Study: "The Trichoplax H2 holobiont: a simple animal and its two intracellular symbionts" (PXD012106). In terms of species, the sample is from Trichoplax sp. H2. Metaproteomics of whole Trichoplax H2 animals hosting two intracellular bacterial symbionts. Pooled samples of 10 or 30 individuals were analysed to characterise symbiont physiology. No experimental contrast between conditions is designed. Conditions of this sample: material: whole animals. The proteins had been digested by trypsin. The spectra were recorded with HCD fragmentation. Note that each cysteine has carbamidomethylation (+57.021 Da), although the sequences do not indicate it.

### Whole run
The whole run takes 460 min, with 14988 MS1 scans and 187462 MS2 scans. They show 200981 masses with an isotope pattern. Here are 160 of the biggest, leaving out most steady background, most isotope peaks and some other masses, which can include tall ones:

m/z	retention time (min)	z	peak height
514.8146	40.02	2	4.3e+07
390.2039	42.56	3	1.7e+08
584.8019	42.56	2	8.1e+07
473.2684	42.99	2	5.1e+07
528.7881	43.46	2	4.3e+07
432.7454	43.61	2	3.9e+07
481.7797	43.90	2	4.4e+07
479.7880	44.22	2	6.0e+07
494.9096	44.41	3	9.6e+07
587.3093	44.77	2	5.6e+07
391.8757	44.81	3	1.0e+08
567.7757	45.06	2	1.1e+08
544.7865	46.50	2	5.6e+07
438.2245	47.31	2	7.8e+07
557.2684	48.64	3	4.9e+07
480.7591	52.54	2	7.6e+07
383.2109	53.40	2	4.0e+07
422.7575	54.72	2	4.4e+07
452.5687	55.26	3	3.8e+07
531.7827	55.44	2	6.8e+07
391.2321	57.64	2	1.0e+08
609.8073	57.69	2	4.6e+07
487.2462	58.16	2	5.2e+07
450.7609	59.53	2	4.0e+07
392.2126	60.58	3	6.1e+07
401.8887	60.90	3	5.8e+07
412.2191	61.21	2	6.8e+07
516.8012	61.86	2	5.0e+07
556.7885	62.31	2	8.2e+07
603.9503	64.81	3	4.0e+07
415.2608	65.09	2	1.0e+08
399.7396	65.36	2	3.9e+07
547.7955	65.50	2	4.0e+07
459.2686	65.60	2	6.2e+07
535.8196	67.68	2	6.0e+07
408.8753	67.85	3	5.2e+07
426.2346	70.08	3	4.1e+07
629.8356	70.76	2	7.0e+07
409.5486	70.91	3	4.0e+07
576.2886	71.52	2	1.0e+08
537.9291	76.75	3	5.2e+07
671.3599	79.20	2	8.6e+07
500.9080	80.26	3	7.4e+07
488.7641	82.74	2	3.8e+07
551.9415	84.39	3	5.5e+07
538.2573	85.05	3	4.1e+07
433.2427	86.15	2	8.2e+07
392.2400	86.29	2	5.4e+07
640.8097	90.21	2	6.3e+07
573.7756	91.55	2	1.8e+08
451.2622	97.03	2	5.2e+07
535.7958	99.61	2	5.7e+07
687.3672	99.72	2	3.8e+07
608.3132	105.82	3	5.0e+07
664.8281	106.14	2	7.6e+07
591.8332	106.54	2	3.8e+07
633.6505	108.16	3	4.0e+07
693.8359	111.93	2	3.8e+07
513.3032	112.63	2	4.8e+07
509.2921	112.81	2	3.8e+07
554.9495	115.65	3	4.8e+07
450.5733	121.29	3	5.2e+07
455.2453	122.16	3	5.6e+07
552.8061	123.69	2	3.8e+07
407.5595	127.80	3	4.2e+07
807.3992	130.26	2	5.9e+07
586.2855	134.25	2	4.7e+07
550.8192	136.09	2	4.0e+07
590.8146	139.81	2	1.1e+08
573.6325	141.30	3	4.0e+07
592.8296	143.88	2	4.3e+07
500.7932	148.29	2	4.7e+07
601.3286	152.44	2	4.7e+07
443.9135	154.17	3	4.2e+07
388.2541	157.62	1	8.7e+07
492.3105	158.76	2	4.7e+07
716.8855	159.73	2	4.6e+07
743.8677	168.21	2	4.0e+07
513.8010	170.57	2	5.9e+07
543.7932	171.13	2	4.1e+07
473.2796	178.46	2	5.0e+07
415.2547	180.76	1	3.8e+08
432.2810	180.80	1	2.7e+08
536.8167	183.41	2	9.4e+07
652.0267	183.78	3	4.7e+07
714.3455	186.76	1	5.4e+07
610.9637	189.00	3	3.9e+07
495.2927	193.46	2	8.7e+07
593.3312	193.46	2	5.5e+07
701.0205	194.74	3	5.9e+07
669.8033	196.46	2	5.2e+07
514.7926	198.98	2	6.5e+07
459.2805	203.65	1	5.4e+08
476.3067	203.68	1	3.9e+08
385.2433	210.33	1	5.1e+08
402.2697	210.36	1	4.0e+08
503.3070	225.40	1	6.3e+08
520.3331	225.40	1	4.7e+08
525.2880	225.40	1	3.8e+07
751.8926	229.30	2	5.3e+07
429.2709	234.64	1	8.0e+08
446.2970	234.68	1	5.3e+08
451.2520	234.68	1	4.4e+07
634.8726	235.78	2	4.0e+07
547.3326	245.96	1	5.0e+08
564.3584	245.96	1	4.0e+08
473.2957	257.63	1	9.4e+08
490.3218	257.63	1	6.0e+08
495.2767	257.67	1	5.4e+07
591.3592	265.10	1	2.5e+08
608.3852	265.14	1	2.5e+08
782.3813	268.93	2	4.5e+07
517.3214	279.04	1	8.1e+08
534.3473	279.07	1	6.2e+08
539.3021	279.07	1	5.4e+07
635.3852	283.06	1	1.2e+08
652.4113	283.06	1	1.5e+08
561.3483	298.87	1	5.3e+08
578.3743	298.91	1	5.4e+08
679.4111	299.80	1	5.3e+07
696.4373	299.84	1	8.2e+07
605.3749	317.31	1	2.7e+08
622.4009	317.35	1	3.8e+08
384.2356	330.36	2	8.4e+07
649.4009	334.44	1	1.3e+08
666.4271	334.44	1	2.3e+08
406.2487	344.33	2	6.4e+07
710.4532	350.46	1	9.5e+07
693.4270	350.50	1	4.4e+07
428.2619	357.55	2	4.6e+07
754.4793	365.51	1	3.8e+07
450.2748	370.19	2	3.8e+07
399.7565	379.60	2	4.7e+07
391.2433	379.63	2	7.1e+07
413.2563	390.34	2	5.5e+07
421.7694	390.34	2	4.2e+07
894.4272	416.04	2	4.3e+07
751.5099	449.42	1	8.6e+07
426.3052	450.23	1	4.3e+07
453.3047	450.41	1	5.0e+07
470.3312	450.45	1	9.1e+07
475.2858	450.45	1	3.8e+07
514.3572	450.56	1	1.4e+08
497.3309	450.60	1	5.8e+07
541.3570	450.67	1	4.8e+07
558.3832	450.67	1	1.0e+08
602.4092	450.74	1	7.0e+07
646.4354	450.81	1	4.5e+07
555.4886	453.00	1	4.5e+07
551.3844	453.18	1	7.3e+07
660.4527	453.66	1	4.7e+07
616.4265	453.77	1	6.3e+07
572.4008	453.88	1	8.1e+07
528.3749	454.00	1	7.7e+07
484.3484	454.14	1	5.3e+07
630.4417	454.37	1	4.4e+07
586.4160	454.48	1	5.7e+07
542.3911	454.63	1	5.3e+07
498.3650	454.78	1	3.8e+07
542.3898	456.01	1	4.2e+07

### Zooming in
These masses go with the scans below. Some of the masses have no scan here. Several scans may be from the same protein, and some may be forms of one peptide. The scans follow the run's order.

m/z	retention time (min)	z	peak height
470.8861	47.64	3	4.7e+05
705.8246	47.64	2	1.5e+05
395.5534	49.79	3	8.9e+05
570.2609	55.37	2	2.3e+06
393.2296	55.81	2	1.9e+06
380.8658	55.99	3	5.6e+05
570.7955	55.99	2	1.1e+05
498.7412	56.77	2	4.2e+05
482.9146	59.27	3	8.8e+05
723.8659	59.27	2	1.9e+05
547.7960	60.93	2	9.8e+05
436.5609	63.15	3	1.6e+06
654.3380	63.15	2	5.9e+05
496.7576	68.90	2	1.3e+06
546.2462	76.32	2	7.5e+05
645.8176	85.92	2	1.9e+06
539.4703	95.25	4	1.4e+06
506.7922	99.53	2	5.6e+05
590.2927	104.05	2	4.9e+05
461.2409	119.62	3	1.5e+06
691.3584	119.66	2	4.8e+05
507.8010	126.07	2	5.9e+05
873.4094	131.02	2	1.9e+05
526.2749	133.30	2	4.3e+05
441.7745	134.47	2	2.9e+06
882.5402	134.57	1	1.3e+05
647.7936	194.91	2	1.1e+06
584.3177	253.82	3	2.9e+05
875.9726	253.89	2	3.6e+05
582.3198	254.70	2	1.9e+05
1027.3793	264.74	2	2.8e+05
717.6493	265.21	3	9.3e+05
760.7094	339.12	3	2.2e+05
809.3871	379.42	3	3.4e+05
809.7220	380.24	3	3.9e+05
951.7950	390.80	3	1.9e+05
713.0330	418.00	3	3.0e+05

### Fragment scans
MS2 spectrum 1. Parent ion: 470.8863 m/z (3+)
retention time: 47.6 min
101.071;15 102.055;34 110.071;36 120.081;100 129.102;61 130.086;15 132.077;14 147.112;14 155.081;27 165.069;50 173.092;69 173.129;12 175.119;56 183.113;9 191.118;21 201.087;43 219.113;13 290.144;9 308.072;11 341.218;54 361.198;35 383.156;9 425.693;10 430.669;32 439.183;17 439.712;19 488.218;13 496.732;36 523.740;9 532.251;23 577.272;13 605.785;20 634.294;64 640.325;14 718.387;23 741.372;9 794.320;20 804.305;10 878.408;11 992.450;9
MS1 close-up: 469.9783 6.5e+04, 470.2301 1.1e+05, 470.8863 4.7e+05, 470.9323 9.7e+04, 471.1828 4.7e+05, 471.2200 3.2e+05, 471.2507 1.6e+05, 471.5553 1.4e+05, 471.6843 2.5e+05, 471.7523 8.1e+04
Peak annotations: 120.081 imm. F | 173.092 a2+ | 175.119 y1+ | 201.087 b2+ | 496.732 y9++ | 102.055 imm. E | 718.387 y7+ | 532.251 y10++ | 191.118 int. FA-CO | 605.785 y11++ | 439.712 y8++ | 488.218 y9-NH3++ | 219.113 int. FA | 878.408 y8+ | 523.740 y10-NH3++ | 290.144 y2+ | 992.450 y9+
Sequence: AEFANCGGSVKDR
Confidence: confident
Other possibilities: nothing close

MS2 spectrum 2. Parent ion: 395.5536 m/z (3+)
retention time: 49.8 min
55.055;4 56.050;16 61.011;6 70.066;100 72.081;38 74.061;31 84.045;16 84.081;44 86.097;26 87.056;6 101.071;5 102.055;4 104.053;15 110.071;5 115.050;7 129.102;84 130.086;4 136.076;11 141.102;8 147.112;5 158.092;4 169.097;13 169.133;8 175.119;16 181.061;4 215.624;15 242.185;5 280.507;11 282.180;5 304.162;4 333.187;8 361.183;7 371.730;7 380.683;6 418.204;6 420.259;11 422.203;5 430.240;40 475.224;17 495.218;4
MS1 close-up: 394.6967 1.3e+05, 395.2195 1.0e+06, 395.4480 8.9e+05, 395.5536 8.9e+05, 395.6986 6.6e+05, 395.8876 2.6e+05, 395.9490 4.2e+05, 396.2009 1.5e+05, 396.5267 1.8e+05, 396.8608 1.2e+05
Peak annotations: 129.102 y1-H2O+ | 84.081 imm. K-NH3 | 430.240 b4+ | 72.081 imm. V | 74.061 y1++ | 215.624 b4++ | 104.053 imm. M | 147.112 y1+ | 130.086 y1-NH3+
Sequence: TTARKFVSM[Oxidation]K
Confidence: possible
Other possibilities: nothing close

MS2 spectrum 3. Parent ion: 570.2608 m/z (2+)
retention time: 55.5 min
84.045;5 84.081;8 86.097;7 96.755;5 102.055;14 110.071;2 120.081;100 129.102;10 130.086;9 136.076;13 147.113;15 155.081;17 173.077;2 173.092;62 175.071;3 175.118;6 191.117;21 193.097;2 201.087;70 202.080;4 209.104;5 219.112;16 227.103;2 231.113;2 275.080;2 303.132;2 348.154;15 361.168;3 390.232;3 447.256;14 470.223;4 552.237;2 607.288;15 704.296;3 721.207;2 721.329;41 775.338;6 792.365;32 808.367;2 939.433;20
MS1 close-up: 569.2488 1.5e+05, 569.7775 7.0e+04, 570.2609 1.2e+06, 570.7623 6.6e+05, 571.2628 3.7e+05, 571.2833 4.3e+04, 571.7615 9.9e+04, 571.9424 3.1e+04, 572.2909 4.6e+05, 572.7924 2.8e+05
Relative to scan 1, the neutral mass is about 271.13 Da lighter. Recurring here: that scan's b2+. Moved by the same mass, divided by the ion's charge: that scan's y7+ to 447.256 (y5+ here), y8+ to 607.288 (y6+ here), y9+ to 721.329 (y7+ here), y9++ to 361.168 (y7++ here), y11++ to 470.223 (y9++ here).
Peak annotations: 120.081 imm. F | 201.087 b2+ | 173.092 a2+ | 721.329 y7+ | 792.365 y8+ | 191.117 int. FA-CO | 939.433 y9+ | 219.112 int. FA | 607.288 y6+ | 147.113 y1+ | 348.154 b3+ | 447.256 y5+ | 102.055 imm. E | 129.102 y1-H2O+ | 130.086 y1-NH3+ | 84.081 imm. K-NH3 | 775.338 y8-NH3+ | 84.045 imm. E-H2O | 470.223 y9++ | 202.080 int. GGS | 704.296 y7-NH3+ | 390.232 y4+ | 361.168 y7++ | 275.080 int. NC
Sequence: AEFANCGGSVK
Confidence: confident
Other possibilities: nothing close

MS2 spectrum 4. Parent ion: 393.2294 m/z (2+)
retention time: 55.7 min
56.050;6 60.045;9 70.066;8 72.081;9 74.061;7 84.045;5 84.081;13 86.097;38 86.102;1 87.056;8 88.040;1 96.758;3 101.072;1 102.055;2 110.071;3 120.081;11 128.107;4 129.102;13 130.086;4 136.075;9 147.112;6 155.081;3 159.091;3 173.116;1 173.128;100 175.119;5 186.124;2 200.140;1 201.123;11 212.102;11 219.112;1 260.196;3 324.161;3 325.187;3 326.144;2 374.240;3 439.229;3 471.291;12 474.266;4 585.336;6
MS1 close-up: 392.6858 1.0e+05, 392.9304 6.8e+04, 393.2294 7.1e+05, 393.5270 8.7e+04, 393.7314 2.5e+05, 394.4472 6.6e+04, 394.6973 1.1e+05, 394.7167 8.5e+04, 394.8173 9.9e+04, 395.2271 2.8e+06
Peak annotations: 173.128 a2+ | 86.097 imm. L/I | 84.081 imm. K-NH3 | 129.102 y1-H2O+ | 471.291 y4+ | 201.123 b2+ | 212.102 int. NP | 60.045 a1+ | 70.066 imm. P | 87.056 imm. N | 147.112 y1+ | 585.336 y5+ | 130.086 y1-NH3+ | 439.229 int. INPN | 325.187 int. INP | 260.196 y2+ | 374.240 y3+ | 326.144 int. NPN
Sequence: SINPNIK
Confidence: likely
Other possibilities: nothing close

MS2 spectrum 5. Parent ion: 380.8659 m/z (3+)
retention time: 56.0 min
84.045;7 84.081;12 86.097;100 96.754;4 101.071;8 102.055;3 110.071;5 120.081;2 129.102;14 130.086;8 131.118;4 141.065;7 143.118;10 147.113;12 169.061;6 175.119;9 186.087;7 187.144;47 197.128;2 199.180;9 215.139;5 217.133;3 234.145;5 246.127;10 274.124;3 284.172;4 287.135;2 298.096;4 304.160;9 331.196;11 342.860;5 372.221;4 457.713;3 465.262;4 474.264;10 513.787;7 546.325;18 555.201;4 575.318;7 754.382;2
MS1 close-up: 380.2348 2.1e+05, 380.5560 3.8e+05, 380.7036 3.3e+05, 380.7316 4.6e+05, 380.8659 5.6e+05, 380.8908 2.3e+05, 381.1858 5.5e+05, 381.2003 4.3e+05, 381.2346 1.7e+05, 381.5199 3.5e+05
Peak annotations: 86.097 imm. L/I | 129.102 y1-H2O+ | 84.081 imm. K-NH3 | 147.113 y1+ | 199.180 a2+ | 130.086 y1-NH3+ | 101.071 imm. Q | 84.045 imm. Q-NH3 | 110.071 imm. H | 284.172 y2+ | 457.713 y7++ | 754.382 y6+
Sequence: IICLQNDHK
Confidence: confident
Other possibilities: nothing close

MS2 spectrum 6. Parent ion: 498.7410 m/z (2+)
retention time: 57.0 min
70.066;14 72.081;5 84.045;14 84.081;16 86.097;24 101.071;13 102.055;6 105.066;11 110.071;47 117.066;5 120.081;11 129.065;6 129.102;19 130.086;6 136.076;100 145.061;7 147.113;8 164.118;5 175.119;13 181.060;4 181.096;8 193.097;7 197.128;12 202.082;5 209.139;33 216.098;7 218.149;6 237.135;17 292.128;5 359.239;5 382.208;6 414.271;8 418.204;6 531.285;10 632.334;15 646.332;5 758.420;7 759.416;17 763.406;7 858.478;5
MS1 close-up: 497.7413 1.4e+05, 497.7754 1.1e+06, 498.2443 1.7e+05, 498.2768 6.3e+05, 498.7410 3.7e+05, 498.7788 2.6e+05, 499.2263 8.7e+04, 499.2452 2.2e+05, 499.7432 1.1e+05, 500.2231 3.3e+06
Peak annotations: 136.076 imm. Y | 86.097 imm. L/I | 632.334 y5+ | 84.045 imm. Q-NH3 | 101.071 imm. Q | 175.119 y1+ | 531.285 y4+ | 145.061 b2+ | 418.204 y3+ | 202.082 b3+ | 117.066 a2+
Sequence: SGGYTLQDR
Confidence: confident
Other possibilities: nothing close

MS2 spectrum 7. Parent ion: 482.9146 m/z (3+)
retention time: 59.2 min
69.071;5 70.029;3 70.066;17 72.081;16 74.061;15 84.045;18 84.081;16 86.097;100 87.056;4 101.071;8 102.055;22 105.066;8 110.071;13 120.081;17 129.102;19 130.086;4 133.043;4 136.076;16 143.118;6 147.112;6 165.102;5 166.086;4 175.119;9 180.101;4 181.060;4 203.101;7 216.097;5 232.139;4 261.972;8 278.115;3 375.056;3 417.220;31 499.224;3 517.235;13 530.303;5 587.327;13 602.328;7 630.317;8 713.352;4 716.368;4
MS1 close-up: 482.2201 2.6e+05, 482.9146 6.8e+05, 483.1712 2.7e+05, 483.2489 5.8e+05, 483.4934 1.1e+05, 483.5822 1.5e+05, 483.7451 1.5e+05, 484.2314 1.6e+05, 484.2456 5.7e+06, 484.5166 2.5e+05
Peak annotations: 86.097 imm. L/I | 417.220 y4+ | 102.055 imm. E | 84.045 imm. E-H2O | 74.061 imm. T | 587.327 y6+ | 517.235 b5+ | 175.119 y1+ | 630.317 b6+ | 101.071 imm. Q | 602.328 a6+ | 530.303 y5+ | 232.139 y2+ | 716.368 y7+ | 713.352 b7-H2O+ | 499.224 b5-H2O+
Sequence: REGSSITEGIGQGR
Confidence: confident
Other possibilities: nothing close

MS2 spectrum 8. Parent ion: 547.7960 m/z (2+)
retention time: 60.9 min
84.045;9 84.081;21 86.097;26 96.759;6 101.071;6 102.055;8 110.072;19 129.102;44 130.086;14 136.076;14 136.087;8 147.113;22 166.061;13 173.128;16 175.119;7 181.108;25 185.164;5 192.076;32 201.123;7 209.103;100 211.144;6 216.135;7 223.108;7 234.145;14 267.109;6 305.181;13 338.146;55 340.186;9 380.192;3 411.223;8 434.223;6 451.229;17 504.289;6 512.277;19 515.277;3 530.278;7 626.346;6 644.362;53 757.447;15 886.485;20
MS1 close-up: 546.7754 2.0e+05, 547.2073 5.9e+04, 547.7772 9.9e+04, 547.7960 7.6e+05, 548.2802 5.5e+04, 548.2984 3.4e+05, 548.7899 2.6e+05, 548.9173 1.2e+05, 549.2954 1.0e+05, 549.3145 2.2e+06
Peak annotations: 209.103 b2+ | 338.146 b3+ | 644.362 y6+ | 129.102 y1-H2O+ | 86.097 imm. L/I | 181.108 a2+ | 147.113 y1+ | 84.081 imm. K-NH3 | 886.485 y8+ | 110.072 imm. H | 512.277 y9++ | 451.229 b4+ | 757.447 y7+ | 234.145 y2+ | 130.086 y1-NH3+ | 305.181 y3+ | 84.045 imm. E-H2O | 340.186 int. EIP | 411.223 int. PLEA | 102.055 imm. E | 216.135 y2-H2O+ | 211.144 int. IP | 267.109 int. HE | 626.346 y6-H2O+ | 434.223 y4+ | 380.192 int. HEI
Sequence: AHEIPLEASK
Confidence: confident
Other possibilities: nothing close

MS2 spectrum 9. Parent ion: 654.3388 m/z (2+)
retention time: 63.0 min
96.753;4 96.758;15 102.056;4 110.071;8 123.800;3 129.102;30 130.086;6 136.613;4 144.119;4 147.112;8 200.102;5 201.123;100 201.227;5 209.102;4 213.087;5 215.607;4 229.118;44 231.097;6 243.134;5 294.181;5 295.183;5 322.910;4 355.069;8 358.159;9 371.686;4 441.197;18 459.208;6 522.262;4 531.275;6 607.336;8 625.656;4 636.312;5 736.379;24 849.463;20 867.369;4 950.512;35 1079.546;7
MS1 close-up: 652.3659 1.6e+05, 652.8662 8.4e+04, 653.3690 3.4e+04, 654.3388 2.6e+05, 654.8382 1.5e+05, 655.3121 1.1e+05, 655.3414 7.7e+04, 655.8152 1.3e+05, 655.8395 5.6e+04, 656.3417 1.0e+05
Peak annotations: 201.123 a2+ | 229.118 b2+ | 950.512 y9+ | 129.102 y1-H2O+ | 736.379 y7+ | 849.463 y8+ | 441.197 b4-H2O+ | 358.159 b3+ | 607.336 y6+ | 147.112 y1+ | 1079.546 y10+ | 459.208 b4+ | 130.086 y1-NH3+ | 231.097 int. ET | 531.275 y10-H2O++ | 243.134 int. LE | 213.087 int. ET-H2O | 102.056 imm. E
Sequence: DLETIETSSGKK
Confidence: confident
Other possibilities: nothing close

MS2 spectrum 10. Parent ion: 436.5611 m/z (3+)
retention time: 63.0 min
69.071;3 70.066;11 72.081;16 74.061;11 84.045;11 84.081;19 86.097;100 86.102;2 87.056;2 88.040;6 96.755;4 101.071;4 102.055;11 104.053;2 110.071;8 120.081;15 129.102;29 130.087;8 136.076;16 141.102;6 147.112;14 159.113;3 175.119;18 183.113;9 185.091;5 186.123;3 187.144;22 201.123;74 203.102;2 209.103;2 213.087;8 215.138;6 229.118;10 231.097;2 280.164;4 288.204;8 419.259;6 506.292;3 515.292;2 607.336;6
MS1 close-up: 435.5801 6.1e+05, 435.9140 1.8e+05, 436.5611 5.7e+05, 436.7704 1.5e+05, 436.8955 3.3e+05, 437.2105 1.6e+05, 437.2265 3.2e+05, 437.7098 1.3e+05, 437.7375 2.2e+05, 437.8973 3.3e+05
The same neutral mass as scan 9, at another charge and at about the same time. Shared peaks include that scan's b2+, y1+ and y6+.
Peak annotations: 86.097 imm. L/I | 201.123 a2+ | 129.102 y1-H2O+ | 187.144 int. TI-CO | 84.081 imm. K-NH3 | 147.112 y1+ | 102.055 imm. E | 74.061 y1++ | 84.045 imm. E-H2O | 229.118 b2+ | 213.087 int. ET-H2O | 130.087 y1-NH3+ | 88.040 a1+ | 607.336 y6+ | 215.138 int. TI | 419.259 y4+ | 506.292 y5+ | 186.123 int. GK | 203.102 int. ET-CO | 231.097 int. ET
Sequence: DLETIETSSGKK
Confidence: probable
Other possibilities: nothing close

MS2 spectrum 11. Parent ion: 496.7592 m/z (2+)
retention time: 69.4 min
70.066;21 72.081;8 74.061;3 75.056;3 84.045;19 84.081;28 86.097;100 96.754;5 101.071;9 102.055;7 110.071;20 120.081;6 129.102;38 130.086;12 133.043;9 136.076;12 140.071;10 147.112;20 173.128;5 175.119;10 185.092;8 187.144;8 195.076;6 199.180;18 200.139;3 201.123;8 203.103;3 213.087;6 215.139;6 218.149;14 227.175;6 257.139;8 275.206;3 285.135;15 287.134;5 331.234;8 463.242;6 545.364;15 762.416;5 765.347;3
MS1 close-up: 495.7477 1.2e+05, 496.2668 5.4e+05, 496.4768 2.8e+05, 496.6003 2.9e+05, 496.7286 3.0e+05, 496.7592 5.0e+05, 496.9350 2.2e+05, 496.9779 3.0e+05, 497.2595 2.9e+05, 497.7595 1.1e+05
Peak annotations: 86.097 imm. L/I | 129.102 y1-H2O+ | 84.081 imm. K-NH3 | 147.112 y1+ | 84.045 imm. E-H2O | 545.364 y5+ | 218.149 y2+ | 130.086 y1-NH3+ | 133.043 imm. C(cam) | 331.234 y3+ | 201.123 y2-NH3+ | 102.055 a1+ | 213.087 b2-H2O+ | 762.416 y7+ | 200.139 y2-H2O+ | 203.103 a2+ | 74.061 imm. T
Sequence: ETGCTILAK
Confidence: confident
Other possibilities: nothing close

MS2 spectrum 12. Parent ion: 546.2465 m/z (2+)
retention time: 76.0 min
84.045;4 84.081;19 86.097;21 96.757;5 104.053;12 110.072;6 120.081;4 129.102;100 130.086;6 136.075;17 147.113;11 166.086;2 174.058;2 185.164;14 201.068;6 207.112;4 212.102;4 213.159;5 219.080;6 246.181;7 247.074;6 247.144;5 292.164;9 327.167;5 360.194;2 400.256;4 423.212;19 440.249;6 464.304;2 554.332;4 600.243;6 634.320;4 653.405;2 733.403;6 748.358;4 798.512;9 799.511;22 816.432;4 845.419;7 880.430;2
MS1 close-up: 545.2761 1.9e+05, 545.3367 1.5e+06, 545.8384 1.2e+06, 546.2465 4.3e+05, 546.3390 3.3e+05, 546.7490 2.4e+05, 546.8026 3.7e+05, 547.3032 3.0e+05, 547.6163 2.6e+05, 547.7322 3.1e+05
Peak annotations: 129.102 y1-H2O+ | 84.081 imm. K-NH3 | 423.212 y7++ | 104.053 imm. M | 147.113 y1+ | 845.419 y7+ | 246.181 y2+ | 600.243 int. PNCVE | 247.074 b2+ | 130.086 y1-NH3+ | 219.080 a2+ | 748.358 y6+ | 84.045 imm. E-H2O | 634.320 y5+
Sequence: MDPNCVEVK
Confidence: confident
Other possibilities: nothing close

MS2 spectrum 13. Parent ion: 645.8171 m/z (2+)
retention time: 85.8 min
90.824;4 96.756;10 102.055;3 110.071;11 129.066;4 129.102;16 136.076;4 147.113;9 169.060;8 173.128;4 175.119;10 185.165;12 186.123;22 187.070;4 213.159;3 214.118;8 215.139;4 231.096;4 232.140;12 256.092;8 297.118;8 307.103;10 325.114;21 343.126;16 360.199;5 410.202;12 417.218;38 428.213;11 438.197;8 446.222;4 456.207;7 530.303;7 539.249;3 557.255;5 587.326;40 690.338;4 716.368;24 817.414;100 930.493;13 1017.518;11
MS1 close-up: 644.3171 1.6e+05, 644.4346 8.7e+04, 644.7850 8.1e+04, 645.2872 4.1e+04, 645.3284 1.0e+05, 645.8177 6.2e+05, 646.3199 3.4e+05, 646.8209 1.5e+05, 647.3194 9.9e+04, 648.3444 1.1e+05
Relative to scan 7, the neutral mass is about 156.10 Da lighter. Shared peaks include that scan's y1+, y2+, y4+, y5+, y6+ and y7+.
Peak annotations: 817.414 y8+ | 587.326 y6+ | 417.218 y4+ | 716.368 y7+ | 343.126 b4-H2O+ | 930.493 y9+ | 232.140 y2+ | 1017.518 y10+ | 175.119 y1+ | 256.092 b3-H2O+ | 169.060 b2-H2O+ | 456.207 b5-H2O+ | 530.303 y5+ | 360.199 y3+ | 557.255 b6-H2O+ | 231.096 int. TE | 187.070 b2+ | 215.139 int. IT | 102.055 a1+
Sequence: EGSSITEGIGQGR
Confidence: confident
Other possibilities: nothing close

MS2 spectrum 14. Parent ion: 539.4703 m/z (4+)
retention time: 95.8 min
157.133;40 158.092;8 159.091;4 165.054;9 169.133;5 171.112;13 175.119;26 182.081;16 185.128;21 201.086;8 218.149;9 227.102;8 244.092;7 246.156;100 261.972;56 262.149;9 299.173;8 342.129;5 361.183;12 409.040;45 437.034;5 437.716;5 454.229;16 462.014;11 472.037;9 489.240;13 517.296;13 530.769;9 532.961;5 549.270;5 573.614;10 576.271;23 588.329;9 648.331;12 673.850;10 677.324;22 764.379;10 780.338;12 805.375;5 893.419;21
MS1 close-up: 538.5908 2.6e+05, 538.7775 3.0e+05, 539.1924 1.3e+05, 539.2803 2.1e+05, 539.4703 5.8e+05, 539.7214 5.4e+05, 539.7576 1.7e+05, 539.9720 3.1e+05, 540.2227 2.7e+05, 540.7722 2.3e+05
Peak annotations: nothing assigned
Sequence: unknown

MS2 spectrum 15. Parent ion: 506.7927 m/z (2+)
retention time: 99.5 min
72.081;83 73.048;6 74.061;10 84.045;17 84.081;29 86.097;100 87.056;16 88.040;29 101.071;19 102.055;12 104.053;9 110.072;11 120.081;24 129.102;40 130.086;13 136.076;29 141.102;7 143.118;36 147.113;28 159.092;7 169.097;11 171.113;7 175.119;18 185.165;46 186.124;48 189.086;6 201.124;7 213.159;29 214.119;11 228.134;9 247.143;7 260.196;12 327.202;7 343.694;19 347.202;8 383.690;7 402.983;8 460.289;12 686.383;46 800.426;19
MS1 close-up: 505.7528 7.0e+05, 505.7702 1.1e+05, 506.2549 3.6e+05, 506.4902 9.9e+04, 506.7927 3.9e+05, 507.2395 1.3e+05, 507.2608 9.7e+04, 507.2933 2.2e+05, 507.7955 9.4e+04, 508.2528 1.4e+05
Peak annotations: 86.097 imm. L/I | 72.081 imm. V | 185.165 a2+ | 686.383 y6+ | 213.159 b2+ | 800.426 y7+ | 343.694 y6++ | 175.119 y1+ | 84.045 imm. E-H2O | 87.056 imm. N | 460.289 y4+ | 102.055 imm. E | 74.061 imm. T | 228.134 int. LN | 347.202 y3+ | 327.202 b3+
Sequence: VLNPEIATR
Confidence: confident
Other possibilities: nothing close

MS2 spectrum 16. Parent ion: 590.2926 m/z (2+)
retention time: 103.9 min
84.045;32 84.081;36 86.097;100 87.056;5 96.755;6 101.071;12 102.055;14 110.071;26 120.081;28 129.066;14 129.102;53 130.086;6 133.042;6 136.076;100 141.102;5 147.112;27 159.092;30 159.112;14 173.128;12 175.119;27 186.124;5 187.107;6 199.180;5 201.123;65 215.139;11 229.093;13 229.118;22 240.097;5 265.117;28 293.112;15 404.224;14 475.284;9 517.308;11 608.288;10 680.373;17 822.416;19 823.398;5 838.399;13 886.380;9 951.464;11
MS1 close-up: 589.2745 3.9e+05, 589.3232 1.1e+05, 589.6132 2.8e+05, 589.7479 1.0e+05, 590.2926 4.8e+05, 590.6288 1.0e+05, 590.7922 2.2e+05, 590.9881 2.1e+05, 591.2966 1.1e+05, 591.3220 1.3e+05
Compared with scan 9, this peptide measures about 128.09 Da lighter. Shared peaks include scan 9's b2+ and y1+. Shifted by that mass: scan 9's y7+ to 608.288 (y6+ here), y9+ to 822.416 (y8+ here), y10+ to 951.464 (y9+ here).
Peak annotations: 86.097 imm. L/I | 201.123 a2+ | 129.102 y1-H2O+ | 84.081 imm. K-NH3 | 84.045 imm. E-H2O | 147.112 y1+ | 229.118 b2+ | 822.416 y8+ | 102.055 imm. E | 951.464 y9+ | 608.288 y6+ | 130.086 y1-NH3+ | 187.107 y2-NH3+ | 186.124 y2-H2O+
Sequence: DLETIETSSGK
Confidence: probable
Other possibilities: nothing close

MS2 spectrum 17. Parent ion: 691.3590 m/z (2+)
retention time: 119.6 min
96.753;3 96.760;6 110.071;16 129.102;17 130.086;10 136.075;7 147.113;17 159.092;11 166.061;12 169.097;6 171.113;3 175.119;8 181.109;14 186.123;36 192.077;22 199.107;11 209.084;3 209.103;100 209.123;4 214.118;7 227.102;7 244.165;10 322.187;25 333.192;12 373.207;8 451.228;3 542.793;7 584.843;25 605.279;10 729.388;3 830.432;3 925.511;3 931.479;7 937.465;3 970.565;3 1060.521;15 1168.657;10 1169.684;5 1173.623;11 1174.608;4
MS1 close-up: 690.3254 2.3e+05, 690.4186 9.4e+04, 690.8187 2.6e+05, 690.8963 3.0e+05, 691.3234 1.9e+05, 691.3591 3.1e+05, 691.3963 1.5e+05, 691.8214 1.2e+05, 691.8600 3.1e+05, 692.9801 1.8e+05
Peak annotations: 209.103 b2+ | 322.187 b3+ | 129.102 y1-H2O+ | 147.113 y1+ | 110.071 imm. H | 1060.521 y9+ | 181.109 a2+ | 333.192 y2+ | 159.092 imm. W | 1173.623 y10+ | 199.107 int. PE-CO | 130.086 y1-NH3+ | 227.102 int. PE | 931.479 y8+ | 729.388 y6+ | 830.432 y7+ | 451.228 b4+
Sequence: AHIETTGPEIWK
Confidence: confident
Other possibilities: nothing close

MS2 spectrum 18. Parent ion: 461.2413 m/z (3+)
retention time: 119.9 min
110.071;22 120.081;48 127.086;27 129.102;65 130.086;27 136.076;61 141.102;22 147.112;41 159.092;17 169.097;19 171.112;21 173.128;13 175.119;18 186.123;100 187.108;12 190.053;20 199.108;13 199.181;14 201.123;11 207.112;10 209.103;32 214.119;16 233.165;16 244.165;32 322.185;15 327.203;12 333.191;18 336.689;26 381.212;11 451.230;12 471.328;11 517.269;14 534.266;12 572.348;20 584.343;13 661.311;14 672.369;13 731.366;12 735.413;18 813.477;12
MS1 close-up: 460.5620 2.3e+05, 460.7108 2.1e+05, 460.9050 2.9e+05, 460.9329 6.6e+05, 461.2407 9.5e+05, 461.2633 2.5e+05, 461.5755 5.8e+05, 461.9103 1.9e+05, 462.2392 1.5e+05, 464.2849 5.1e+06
The same neutral mass as scan 17, in a different charge state and at about the same time. The peaks in common include that scan's b2+, b3+, b4+, y1+ and y2+.
Peak annotations: 129.102 y1-H2O+ | 147.112 y1+ | 209.103 b2+ | 130.086 y1-NH3+ | 336.689 y5++ | 110.071 imm. H | 333.191 y2+ | 159.092 imm. W | 322.185 b3+ | 672.369 y5+ | 534.266 b5-H2O+ | 451.230 b4+
Sequence: AHIETTGPEIWK
Confidence: confident
Other possibilities: nothing close

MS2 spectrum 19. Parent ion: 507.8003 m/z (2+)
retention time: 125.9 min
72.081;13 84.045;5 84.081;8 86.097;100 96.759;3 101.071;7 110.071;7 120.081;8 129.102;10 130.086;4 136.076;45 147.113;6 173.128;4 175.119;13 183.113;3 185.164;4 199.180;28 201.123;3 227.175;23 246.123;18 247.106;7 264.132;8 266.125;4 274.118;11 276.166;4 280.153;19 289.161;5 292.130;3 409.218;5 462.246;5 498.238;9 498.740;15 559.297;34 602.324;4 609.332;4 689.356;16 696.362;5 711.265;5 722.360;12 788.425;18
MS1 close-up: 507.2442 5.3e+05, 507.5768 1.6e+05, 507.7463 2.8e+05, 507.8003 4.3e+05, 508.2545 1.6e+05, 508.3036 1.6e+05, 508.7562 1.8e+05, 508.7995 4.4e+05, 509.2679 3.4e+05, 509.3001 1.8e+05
Peak annotations: 86.097 imm. L/I | 199.180 a2+ | 227.175 b2+ | 788.425 y7+ | 689.356 y6+ | 72.081 imm. V | 175.119 y1+ | 84.045 imm. E-H2O | 289.161 y2+ | 602.324 y5+
Sequence: ILVSAIENR
Confidence: confident
Other possibilities: nothing close

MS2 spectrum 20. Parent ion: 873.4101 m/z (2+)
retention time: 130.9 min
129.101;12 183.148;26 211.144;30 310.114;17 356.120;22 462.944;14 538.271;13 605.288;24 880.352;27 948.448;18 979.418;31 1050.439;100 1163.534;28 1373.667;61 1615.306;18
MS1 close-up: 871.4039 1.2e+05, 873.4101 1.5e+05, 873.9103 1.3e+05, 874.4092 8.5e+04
Peak annotations: 1050.439 y10+ | 1373.667 y13+ | 979.418 y9+ | 211.144 int. PI | 1163.534 y11+ | 880.352 y8+ | 183.148 int. PI-CO | 605.288 y6+ | 356.120 b5-NH3+ | 129.101 y1-H2O+
Sequence: GSGGNPIIAVCDGGESQK
Confidence: probable
Other possibilities: nothing close

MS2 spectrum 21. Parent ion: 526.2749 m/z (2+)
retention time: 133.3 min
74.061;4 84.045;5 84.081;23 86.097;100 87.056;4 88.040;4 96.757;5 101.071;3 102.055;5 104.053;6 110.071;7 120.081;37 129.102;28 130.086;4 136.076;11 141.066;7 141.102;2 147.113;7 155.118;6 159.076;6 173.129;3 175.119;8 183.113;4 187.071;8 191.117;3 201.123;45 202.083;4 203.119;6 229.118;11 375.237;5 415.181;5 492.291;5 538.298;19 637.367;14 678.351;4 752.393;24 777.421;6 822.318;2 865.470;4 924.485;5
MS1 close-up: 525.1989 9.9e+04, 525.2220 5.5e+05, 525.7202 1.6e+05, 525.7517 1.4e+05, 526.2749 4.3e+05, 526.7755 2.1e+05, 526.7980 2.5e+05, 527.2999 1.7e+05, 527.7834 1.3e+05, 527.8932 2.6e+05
Peak annotations: 86.097 imm. L/I | 201.123 int. TV | 752.393 y6+ | 538.298 y4+ | 637.367 y5+ | 229.118 int. DI | 136.076 imm. Y | 187.071 b2+ | 175.119 y1+ | 159.076 a2+ | 415.181 b4+ | 375.237 y3+ | 865.470 y7+ | 74.061 imm. T | 88.040 imm. D | 183.113 int. TV-H2O | 173.129 int. TV-CO
Sequence: ADIDVYTVR
Confidence: confident
Other possibilities: nothing close

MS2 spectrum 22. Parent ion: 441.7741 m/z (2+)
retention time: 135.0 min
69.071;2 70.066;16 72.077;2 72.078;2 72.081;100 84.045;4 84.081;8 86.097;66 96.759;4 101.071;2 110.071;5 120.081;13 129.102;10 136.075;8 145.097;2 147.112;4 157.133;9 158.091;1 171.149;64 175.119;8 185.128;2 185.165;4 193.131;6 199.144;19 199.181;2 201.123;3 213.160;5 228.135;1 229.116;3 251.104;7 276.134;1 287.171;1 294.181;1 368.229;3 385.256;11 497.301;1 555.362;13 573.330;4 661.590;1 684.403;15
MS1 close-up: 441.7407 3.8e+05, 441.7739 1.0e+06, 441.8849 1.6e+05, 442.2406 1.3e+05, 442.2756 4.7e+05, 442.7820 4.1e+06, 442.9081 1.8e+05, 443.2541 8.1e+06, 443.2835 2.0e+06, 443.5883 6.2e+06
Peak annotations: 72.081 imm. V | 86.097 imm. L/I | 171.149 a2+ | 199.144 b2+ | 70.066 imm. P | 684.403 y6+ | 555.362 y5+ | 385.256 y3+ | 175.119 y1+ | 84.045 imm. E-H2O | 201.123 int. VE-CO | 368.229 y3-NH3+ | 229.116 int. VE | 158.091 y1-NH3+
Sequence: VVEGLPLR
Confidence: probable
Other possibilities: nothing close

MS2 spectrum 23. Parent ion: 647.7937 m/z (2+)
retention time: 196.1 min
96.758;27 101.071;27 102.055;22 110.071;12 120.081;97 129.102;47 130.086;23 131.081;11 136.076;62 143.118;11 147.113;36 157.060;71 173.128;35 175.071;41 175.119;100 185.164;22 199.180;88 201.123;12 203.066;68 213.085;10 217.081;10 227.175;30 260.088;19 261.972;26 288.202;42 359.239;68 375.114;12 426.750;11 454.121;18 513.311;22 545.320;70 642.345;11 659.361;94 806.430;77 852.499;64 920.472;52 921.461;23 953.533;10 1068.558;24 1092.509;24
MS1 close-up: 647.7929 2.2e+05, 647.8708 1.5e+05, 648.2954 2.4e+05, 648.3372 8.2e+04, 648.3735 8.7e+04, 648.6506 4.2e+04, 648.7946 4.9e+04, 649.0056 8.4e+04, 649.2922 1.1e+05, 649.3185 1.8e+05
Peak annotations: 175.119 y1+ | 120.081 imm. F | 659.361 y5+ | 806.430 y6+ | 545.320 y4+ | 359.239 y3+ | 203.066 b2+ | 920.472 y7+ | 288.202 y2+ | 175.071 a2+ | 260.088 b3+ | 375.114 b4+
Sequence: SDGDNFNWALR
Confidence: confident
Other possibilities: nothing close

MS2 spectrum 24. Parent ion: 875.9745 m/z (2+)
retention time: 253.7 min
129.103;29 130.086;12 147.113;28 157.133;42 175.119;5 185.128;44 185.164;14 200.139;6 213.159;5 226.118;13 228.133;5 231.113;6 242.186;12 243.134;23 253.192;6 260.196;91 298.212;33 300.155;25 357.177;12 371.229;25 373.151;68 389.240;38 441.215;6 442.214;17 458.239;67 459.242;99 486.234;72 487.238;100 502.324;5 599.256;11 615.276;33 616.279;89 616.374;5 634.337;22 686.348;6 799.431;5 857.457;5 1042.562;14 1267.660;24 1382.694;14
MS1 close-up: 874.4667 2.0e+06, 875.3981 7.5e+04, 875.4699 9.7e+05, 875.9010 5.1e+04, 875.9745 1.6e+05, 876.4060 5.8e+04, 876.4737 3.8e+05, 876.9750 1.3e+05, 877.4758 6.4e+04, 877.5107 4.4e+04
Peak annotations: 185.128 b2+ | 157.133 a2+ | 298.212 b3+ | 129.103 y1-H2O+ | 147.113 y1+ | 300.155 int. LAD | 1267.660 y11+ | 634.337 y11++ | 1042.562 y9+ | 1382.694 y12+ | 130.086 y1-NH3+ | 686.348 y5+ | 799.431 y6+
Sequence: AILADPQGSVLYNYVK
Confidence: confident
Other possibilities: nothing close

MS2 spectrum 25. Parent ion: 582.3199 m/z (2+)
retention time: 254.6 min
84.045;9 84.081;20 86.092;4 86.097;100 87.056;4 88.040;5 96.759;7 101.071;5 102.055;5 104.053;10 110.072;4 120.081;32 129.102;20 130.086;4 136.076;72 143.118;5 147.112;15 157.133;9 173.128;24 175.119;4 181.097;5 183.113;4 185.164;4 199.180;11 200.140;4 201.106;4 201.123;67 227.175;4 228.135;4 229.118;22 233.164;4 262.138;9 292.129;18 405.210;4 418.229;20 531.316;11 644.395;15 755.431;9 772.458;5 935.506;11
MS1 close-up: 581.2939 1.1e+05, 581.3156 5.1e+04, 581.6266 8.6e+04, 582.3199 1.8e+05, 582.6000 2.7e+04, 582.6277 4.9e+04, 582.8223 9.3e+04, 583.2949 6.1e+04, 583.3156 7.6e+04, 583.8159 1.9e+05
Peak annotations: 86.097 imm. L/I | 136.076 imm. Y | 201.123 a2+ | 229.118 b2+ | 84.081 imm. K-NH3 | 129.102 y1-H2O+ | 418.229 y4+ | 292.129 int. YQ | 644.395 y6+ | 147.112 y1+ | 199.180 int. II-CO | 531.316 y5+ | 935.506 y8+ | 84.045 imm. Q-NH3 | 262.138 y2+ | 755.431 y7-NH3+ | 101.071 imm. Q | 772.458 y7+ | 88.040 a1+ | 405.210 int. LYQ | 227.175 int. II | 130.086 y1-NH3+
Sequence: DLYQIIGVDK
Confidence: confident
Other possibilities: nothing close

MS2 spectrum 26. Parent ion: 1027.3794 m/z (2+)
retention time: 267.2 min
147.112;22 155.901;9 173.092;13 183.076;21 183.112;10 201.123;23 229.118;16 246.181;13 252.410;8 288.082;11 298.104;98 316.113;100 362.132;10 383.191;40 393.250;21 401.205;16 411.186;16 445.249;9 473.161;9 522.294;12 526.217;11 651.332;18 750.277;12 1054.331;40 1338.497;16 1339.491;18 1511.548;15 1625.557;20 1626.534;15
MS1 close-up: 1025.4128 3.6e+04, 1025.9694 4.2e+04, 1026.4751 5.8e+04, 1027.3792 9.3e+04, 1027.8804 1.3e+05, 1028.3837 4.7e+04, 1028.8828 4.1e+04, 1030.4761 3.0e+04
Peak annotations: nothing assigned
Sequence: unknown

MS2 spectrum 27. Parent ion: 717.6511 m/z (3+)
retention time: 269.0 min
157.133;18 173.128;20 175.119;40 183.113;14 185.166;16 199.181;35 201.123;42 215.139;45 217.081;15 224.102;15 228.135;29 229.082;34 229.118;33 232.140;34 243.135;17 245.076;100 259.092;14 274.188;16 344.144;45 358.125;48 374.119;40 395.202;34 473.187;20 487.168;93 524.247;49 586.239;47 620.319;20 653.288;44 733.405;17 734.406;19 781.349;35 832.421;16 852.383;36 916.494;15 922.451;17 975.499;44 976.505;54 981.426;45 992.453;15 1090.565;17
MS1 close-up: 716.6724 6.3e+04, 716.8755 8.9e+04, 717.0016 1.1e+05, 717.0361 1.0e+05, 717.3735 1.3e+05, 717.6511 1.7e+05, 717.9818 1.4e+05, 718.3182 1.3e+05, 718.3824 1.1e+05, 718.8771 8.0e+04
Peak annotations: nothing assigned
Sequence: unidentified

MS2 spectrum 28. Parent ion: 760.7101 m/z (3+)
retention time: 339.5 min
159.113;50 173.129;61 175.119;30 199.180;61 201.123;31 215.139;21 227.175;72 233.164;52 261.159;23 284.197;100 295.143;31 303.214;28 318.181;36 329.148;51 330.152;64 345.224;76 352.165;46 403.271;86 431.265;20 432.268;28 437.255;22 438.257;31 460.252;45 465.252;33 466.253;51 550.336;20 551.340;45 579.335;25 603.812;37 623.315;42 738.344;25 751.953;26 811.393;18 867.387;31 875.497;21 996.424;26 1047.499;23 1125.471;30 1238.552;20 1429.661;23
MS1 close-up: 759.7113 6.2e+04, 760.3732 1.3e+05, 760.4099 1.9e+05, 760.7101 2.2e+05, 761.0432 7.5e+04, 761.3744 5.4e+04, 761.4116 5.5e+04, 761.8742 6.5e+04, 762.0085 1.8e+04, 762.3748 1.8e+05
Peak annotations: nothing assigned
Sequence: none found

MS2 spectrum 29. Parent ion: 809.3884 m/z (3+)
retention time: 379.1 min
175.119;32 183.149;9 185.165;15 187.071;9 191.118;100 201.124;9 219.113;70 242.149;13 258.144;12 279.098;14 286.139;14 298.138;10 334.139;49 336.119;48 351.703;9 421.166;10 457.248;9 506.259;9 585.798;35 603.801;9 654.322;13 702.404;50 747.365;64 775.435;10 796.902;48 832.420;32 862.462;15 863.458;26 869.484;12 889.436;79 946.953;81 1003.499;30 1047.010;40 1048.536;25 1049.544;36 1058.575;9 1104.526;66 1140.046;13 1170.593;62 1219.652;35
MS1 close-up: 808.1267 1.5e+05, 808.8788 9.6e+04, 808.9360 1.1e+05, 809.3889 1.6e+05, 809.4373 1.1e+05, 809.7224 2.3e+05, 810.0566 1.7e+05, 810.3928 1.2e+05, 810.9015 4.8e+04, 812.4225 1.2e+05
Peak annotations: 191.118 a2+ | 946.953 y16++ | 889.436 y15++ | 219.113 b2+ | 1104.526 y19++ | 747.365 y12++ | 702.404 y6+ | 334.139 b3+ | 796.902 y13++ | 1047.010 y18++ | 832.420 y14++ | 175.119 y1+ | 1003.499 y17++ | 1140.046 y20++ | 654.322 y11++ | 258.144 int. SVA | 421.166 b4+ | 201.124 int. SL | 351.703 y6++ | 187.071 int. AD | 603.801 y10++
Sequence: FADSLDNAVWTNQFDSVANRR
Confidence: confident
Other possibilities: nothing close

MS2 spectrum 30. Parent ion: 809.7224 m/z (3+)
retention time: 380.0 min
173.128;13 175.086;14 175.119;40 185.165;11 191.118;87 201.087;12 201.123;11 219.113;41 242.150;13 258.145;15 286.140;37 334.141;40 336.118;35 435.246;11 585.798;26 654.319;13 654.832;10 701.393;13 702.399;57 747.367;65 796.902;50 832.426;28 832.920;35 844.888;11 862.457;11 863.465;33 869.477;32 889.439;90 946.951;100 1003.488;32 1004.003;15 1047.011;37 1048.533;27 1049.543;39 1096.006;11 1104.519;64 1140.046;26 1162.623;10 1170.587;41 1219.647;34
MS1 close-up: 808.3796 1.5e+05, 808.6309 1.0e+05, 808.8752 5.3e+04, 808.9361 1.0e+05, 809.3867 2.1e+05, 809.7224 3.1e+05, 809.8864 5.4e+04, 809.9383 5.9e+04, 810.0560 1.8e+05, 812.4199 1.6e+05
Peak annotations: 946.951 y16++ | 889.439 y15++ | 191.118 a2+ | 747.367 y12++ | 1104.519 y19++ | 702.399 y6+ | 796.902 y13++ | 219.113 b2+ | 334.141 b3+ | 175.119 y1+ | 1047.011 y18++ | 1003.488 y17++ | 832.426 y14++ | 1140.046 y20++ | 258.145 int. SVA | 173.128 int. SL-CO | 654.319 y11++ | 201.123 int. SL | 1096.006 y19-NH3++
Sequence: FADSLDNAVWTNQFDSVANRR with an M+1 precursor
Confidence: confident
Other possibilities: nothing close

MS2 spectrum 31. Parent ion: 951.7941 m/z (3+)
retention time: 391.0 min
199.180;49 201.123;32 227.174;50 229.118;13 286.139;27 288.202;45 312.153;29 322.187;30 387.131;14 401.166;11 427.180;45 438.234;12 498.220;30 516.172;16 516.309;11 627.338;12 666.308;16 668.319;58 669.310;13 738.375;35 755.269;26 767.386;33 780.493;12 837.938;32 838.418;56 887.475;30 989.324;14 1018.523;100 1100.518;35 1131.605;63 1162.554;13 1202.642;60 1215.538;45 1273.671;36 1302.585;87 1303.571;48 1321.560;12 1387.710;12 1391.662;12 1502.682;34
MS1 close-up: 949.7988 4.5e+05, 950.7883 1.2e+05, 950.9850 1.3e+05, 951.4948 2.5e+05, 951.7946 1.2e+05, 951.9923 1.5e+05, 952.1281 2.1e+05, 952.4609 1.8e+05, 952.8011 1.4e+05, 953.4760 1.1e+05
Peak annotations: 1302.585 y11+ | 668.319 y5+ | 838.418 y7+ | 427.180 int. PVDD | 1215.538 y10+ | 1100.518 y9+ | 738.375 b8-NH3+ | 1502.682 y13+ | 767.386 y6+ | 201.123 b2+ | 498.220 int. PVDDA | 322.187 y2+ | 312.153 int. PVD | 286.139 int. DAV | 627.338 b6+ | 401.166 int. VDDA
Sequence: VTANLQGAPVDDAVSISDFDAVNMTFR
Confidence: probable
Other possibilities: nothing close

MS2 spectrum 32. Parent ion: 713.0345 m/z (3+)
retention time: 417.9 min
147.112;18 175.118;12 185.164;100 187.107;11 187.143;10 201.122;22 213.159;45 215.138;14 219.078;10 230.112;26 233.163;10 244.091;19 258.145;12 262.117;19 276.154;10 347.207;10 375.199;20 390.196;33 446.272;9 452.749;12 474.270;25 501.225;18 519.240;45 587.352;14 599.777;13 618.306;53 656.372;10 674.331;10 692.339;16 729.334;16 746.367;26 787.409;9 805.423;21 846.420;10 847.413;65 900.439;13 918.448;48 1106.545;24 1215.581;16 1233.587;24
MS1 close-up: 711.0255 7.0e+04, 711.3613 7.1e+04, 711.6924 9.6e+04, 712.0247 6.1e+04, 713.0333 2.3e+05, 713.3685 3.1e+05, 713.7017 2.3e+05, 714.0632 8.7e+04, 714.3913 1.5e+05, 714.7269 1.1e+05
Peak annotations: 185.164 a2+ | 847.413 y7+ | 618.306 y5+ | 918.448 y8+ | 519.240 y4+ | 213.159 b2+ | 390.196 y3+ | 746.367 y6+ | 230.112 int. TQ | 474.270 b5+ | 1233.587 y11+ | 1106.545 b11+ | 201.122 int. IS | 805.423 b8+ | 375.199 int. GGFI | 244.091 int. EN | 262.117 int. GGF | 147.112 y1+ | 501.225 y4-H2O+ | 1215.581 y11-H2O+ | 729.334 y6-NH3+ | 587.352 b6+ | 900.439 y8-H2O+ | 258.145 y2-H2O+ | 187.107 int. VS | 656.372 b7-H2O+ | 219.078 int. SM | 276.154 y2+ | 787.409 b8-H2O+ | 446.272 a5+
Sequence: IVGGFISMVSDLATQVENEK
Confidence: confident
Other possibilities: nothing close

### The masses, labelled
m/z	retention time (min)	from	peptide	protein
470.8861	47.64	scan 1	AEFANCGGSVKDR	Cysteine synthase 1 (B3RT96)
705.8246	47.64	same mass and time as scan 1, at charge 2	AEFANCGGSVKDR	Cysteine synthase 1 (B3RT96)
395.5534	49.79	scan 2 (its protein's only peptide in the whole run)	TTARKFVSM[Oxidation]K (uncertain)	Uncharacterized protein (B3SBG8), if the peptide is right (rests on one peptide)
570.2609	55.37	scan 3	AEFANCGGSVK	Cysteine synthase 1 (B3RT96)
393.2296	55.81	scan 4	SINPNIK (uncertain)	Cysteine synthase 1 (B3RT96), if the peptide is right
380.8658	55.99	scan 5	IICLQNDHK	26S proteasome non-ATPase regulatory subunit 9 (B3RTW1)
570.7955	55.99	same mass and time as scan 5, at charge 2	IICLQNDHK	26S proteasome non-ATPase regulatory subunit 9 (B3RTW1)
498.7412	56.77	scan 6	SGGYTLQDR	Expressed protein (B3RXL0)
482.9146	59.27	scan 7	REGSSITEGIGQGR	Cysteine synthase 1 (B3RT96)
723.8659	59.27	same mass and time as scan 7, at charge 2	REGSSITEGIGQGR	Cysteine synthase 1 (B3RT96)
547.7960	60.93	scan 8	AHEIPLEASK	Expressed protein (B3RXL0)
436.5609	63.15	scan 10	DLETIETSSGKK	Uncharacterized protein (B3SAJ0)
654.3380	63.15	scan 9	DLETIETSSGKK	Uncharacterized protein (B3SAJ0)
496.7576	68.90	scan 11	ETGCTILAK	Cysteine synthase 1 (B3RT96)
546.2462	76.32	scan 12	MDPNCVEVK	Uncharacterized protein (B3SAJ0)
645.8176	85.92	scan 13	EGSSITEGIGQGR	Cysteine synthase 1 (B3RT96)
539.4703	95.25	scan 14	unlabelled	-
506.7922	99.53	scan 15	VLNPEIATR	Intraflagellar transport protein 20 homolog (B3RYV5)
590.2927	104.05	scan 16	DLETIETSSGK	Uncharacterized protein (B3SAJ0)
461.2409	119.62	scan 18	AHIETTGPEIWK	Cysteine synthase 1 (B3RT96)
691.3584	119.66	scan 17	AHIETTGPEIWK	Cysteine synthase 1 (B3RT96)
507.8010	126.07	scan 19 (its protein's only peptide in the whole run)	ILVSAIENR	NIF3-like protein 1 (B3S4G2) (rests on one peptide)
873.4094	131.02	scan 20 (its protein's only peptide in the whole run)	GSGGNPIIAVCDGGESQK	Polypeptide N-acetylgalactosaminyltransferase (B3RR08) (rests on one peptide)
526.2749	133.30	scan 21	ADIDVYTVR	26S proteasome non-ATPase regulatory subunit 9 (B3RTW1)
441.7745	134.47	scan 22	VVEGLPLR	Uncharacterized protein (B3SAJ0)
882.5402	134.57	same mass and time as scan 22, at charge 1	VVEGLPLR	Uncharacterized protein (B3SAJ0)
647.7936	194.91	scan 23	SDGDNFNWALR	Uncharacterized protein (B3SAJ0)
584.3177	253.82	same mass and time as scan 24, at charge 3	AILADPQGSVLYNYVK	Cysteine synthase 1 (B3RT96)
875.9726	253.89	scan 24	AILADPQGSVLYNYVK	Cysteine synthase 1 (B3RT96)
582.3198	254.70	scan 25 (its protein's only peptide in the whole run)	DLYQIIGVDK	J domain-containing protein (B3RQ84) (rests on one peptide)
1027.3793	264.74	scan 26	unlabelled	-
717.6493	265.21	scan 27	unlabelled	-
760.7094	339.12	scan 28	unlabelled	-
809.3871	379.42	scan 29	FADSLDNAVWTNQFDSVANRR	Cysteine synthase 1 (B3RT96)
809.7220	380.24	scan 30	FADSLDNAVWTNQFDSVANRR with an M+1 precursor	Cysteine synthase 1 (B3RT96)
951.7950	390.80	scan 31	VTANLQGAPVDDAVSISDFDAVNMTFR	Cysteine synthase 1 (B3RT96)
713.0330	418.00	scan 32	IVGGFISMVSDLATQVENEK	Intraflagellar transport protein 20 homolog (B3RYV5)

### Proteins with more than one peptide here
- Scans 1, 3, 7, 11, 13, 17, 18, 24, 29, 30 and 31: 9 peptides of Cysteine synthase 1 (TRIADDRAFT_50088, B3RT96, Trichoplax adhaerens). These scans cover residues 16-37, 125-157, 192-207 and 214-254 of its 326 residues. Scan 4 may belong here too.
- Scans 5 and 21: 2 peptides of 26S proteasome non-ATPase regulatory subunit 9 (TRIADDRAFT_24455, B3RTW1, Trichoplax adhaerens). These scans cover residues 48-56 and 62-70 of its 189 residues.
- Scans 6 and 8: 2 peptides of Expressed protein (TRIADDRAFT_56247, B3RXL0, Trichoplax adhaerens). These scans cover residues 72-81 and 122-130 of its 148 residues.
- Scans 9, 10, 12, 16, 22 and 23: 5 peptides of Uncharacterized protein (TRIADDRAFT_32264, B3SAJ0, Trichoplax adhaerens). These scans cover residues 14-24, 62-69 and 292-312 of its 394 residues.
- Scans 15 and 32: 2 peptides of Intraflagellar transport protein 20 homolog (TRIADDRAFT_57229, B3RYV5, Trichoplax adhaerens). These scans cover residues 22-30 and 51-70 of its 133 residues.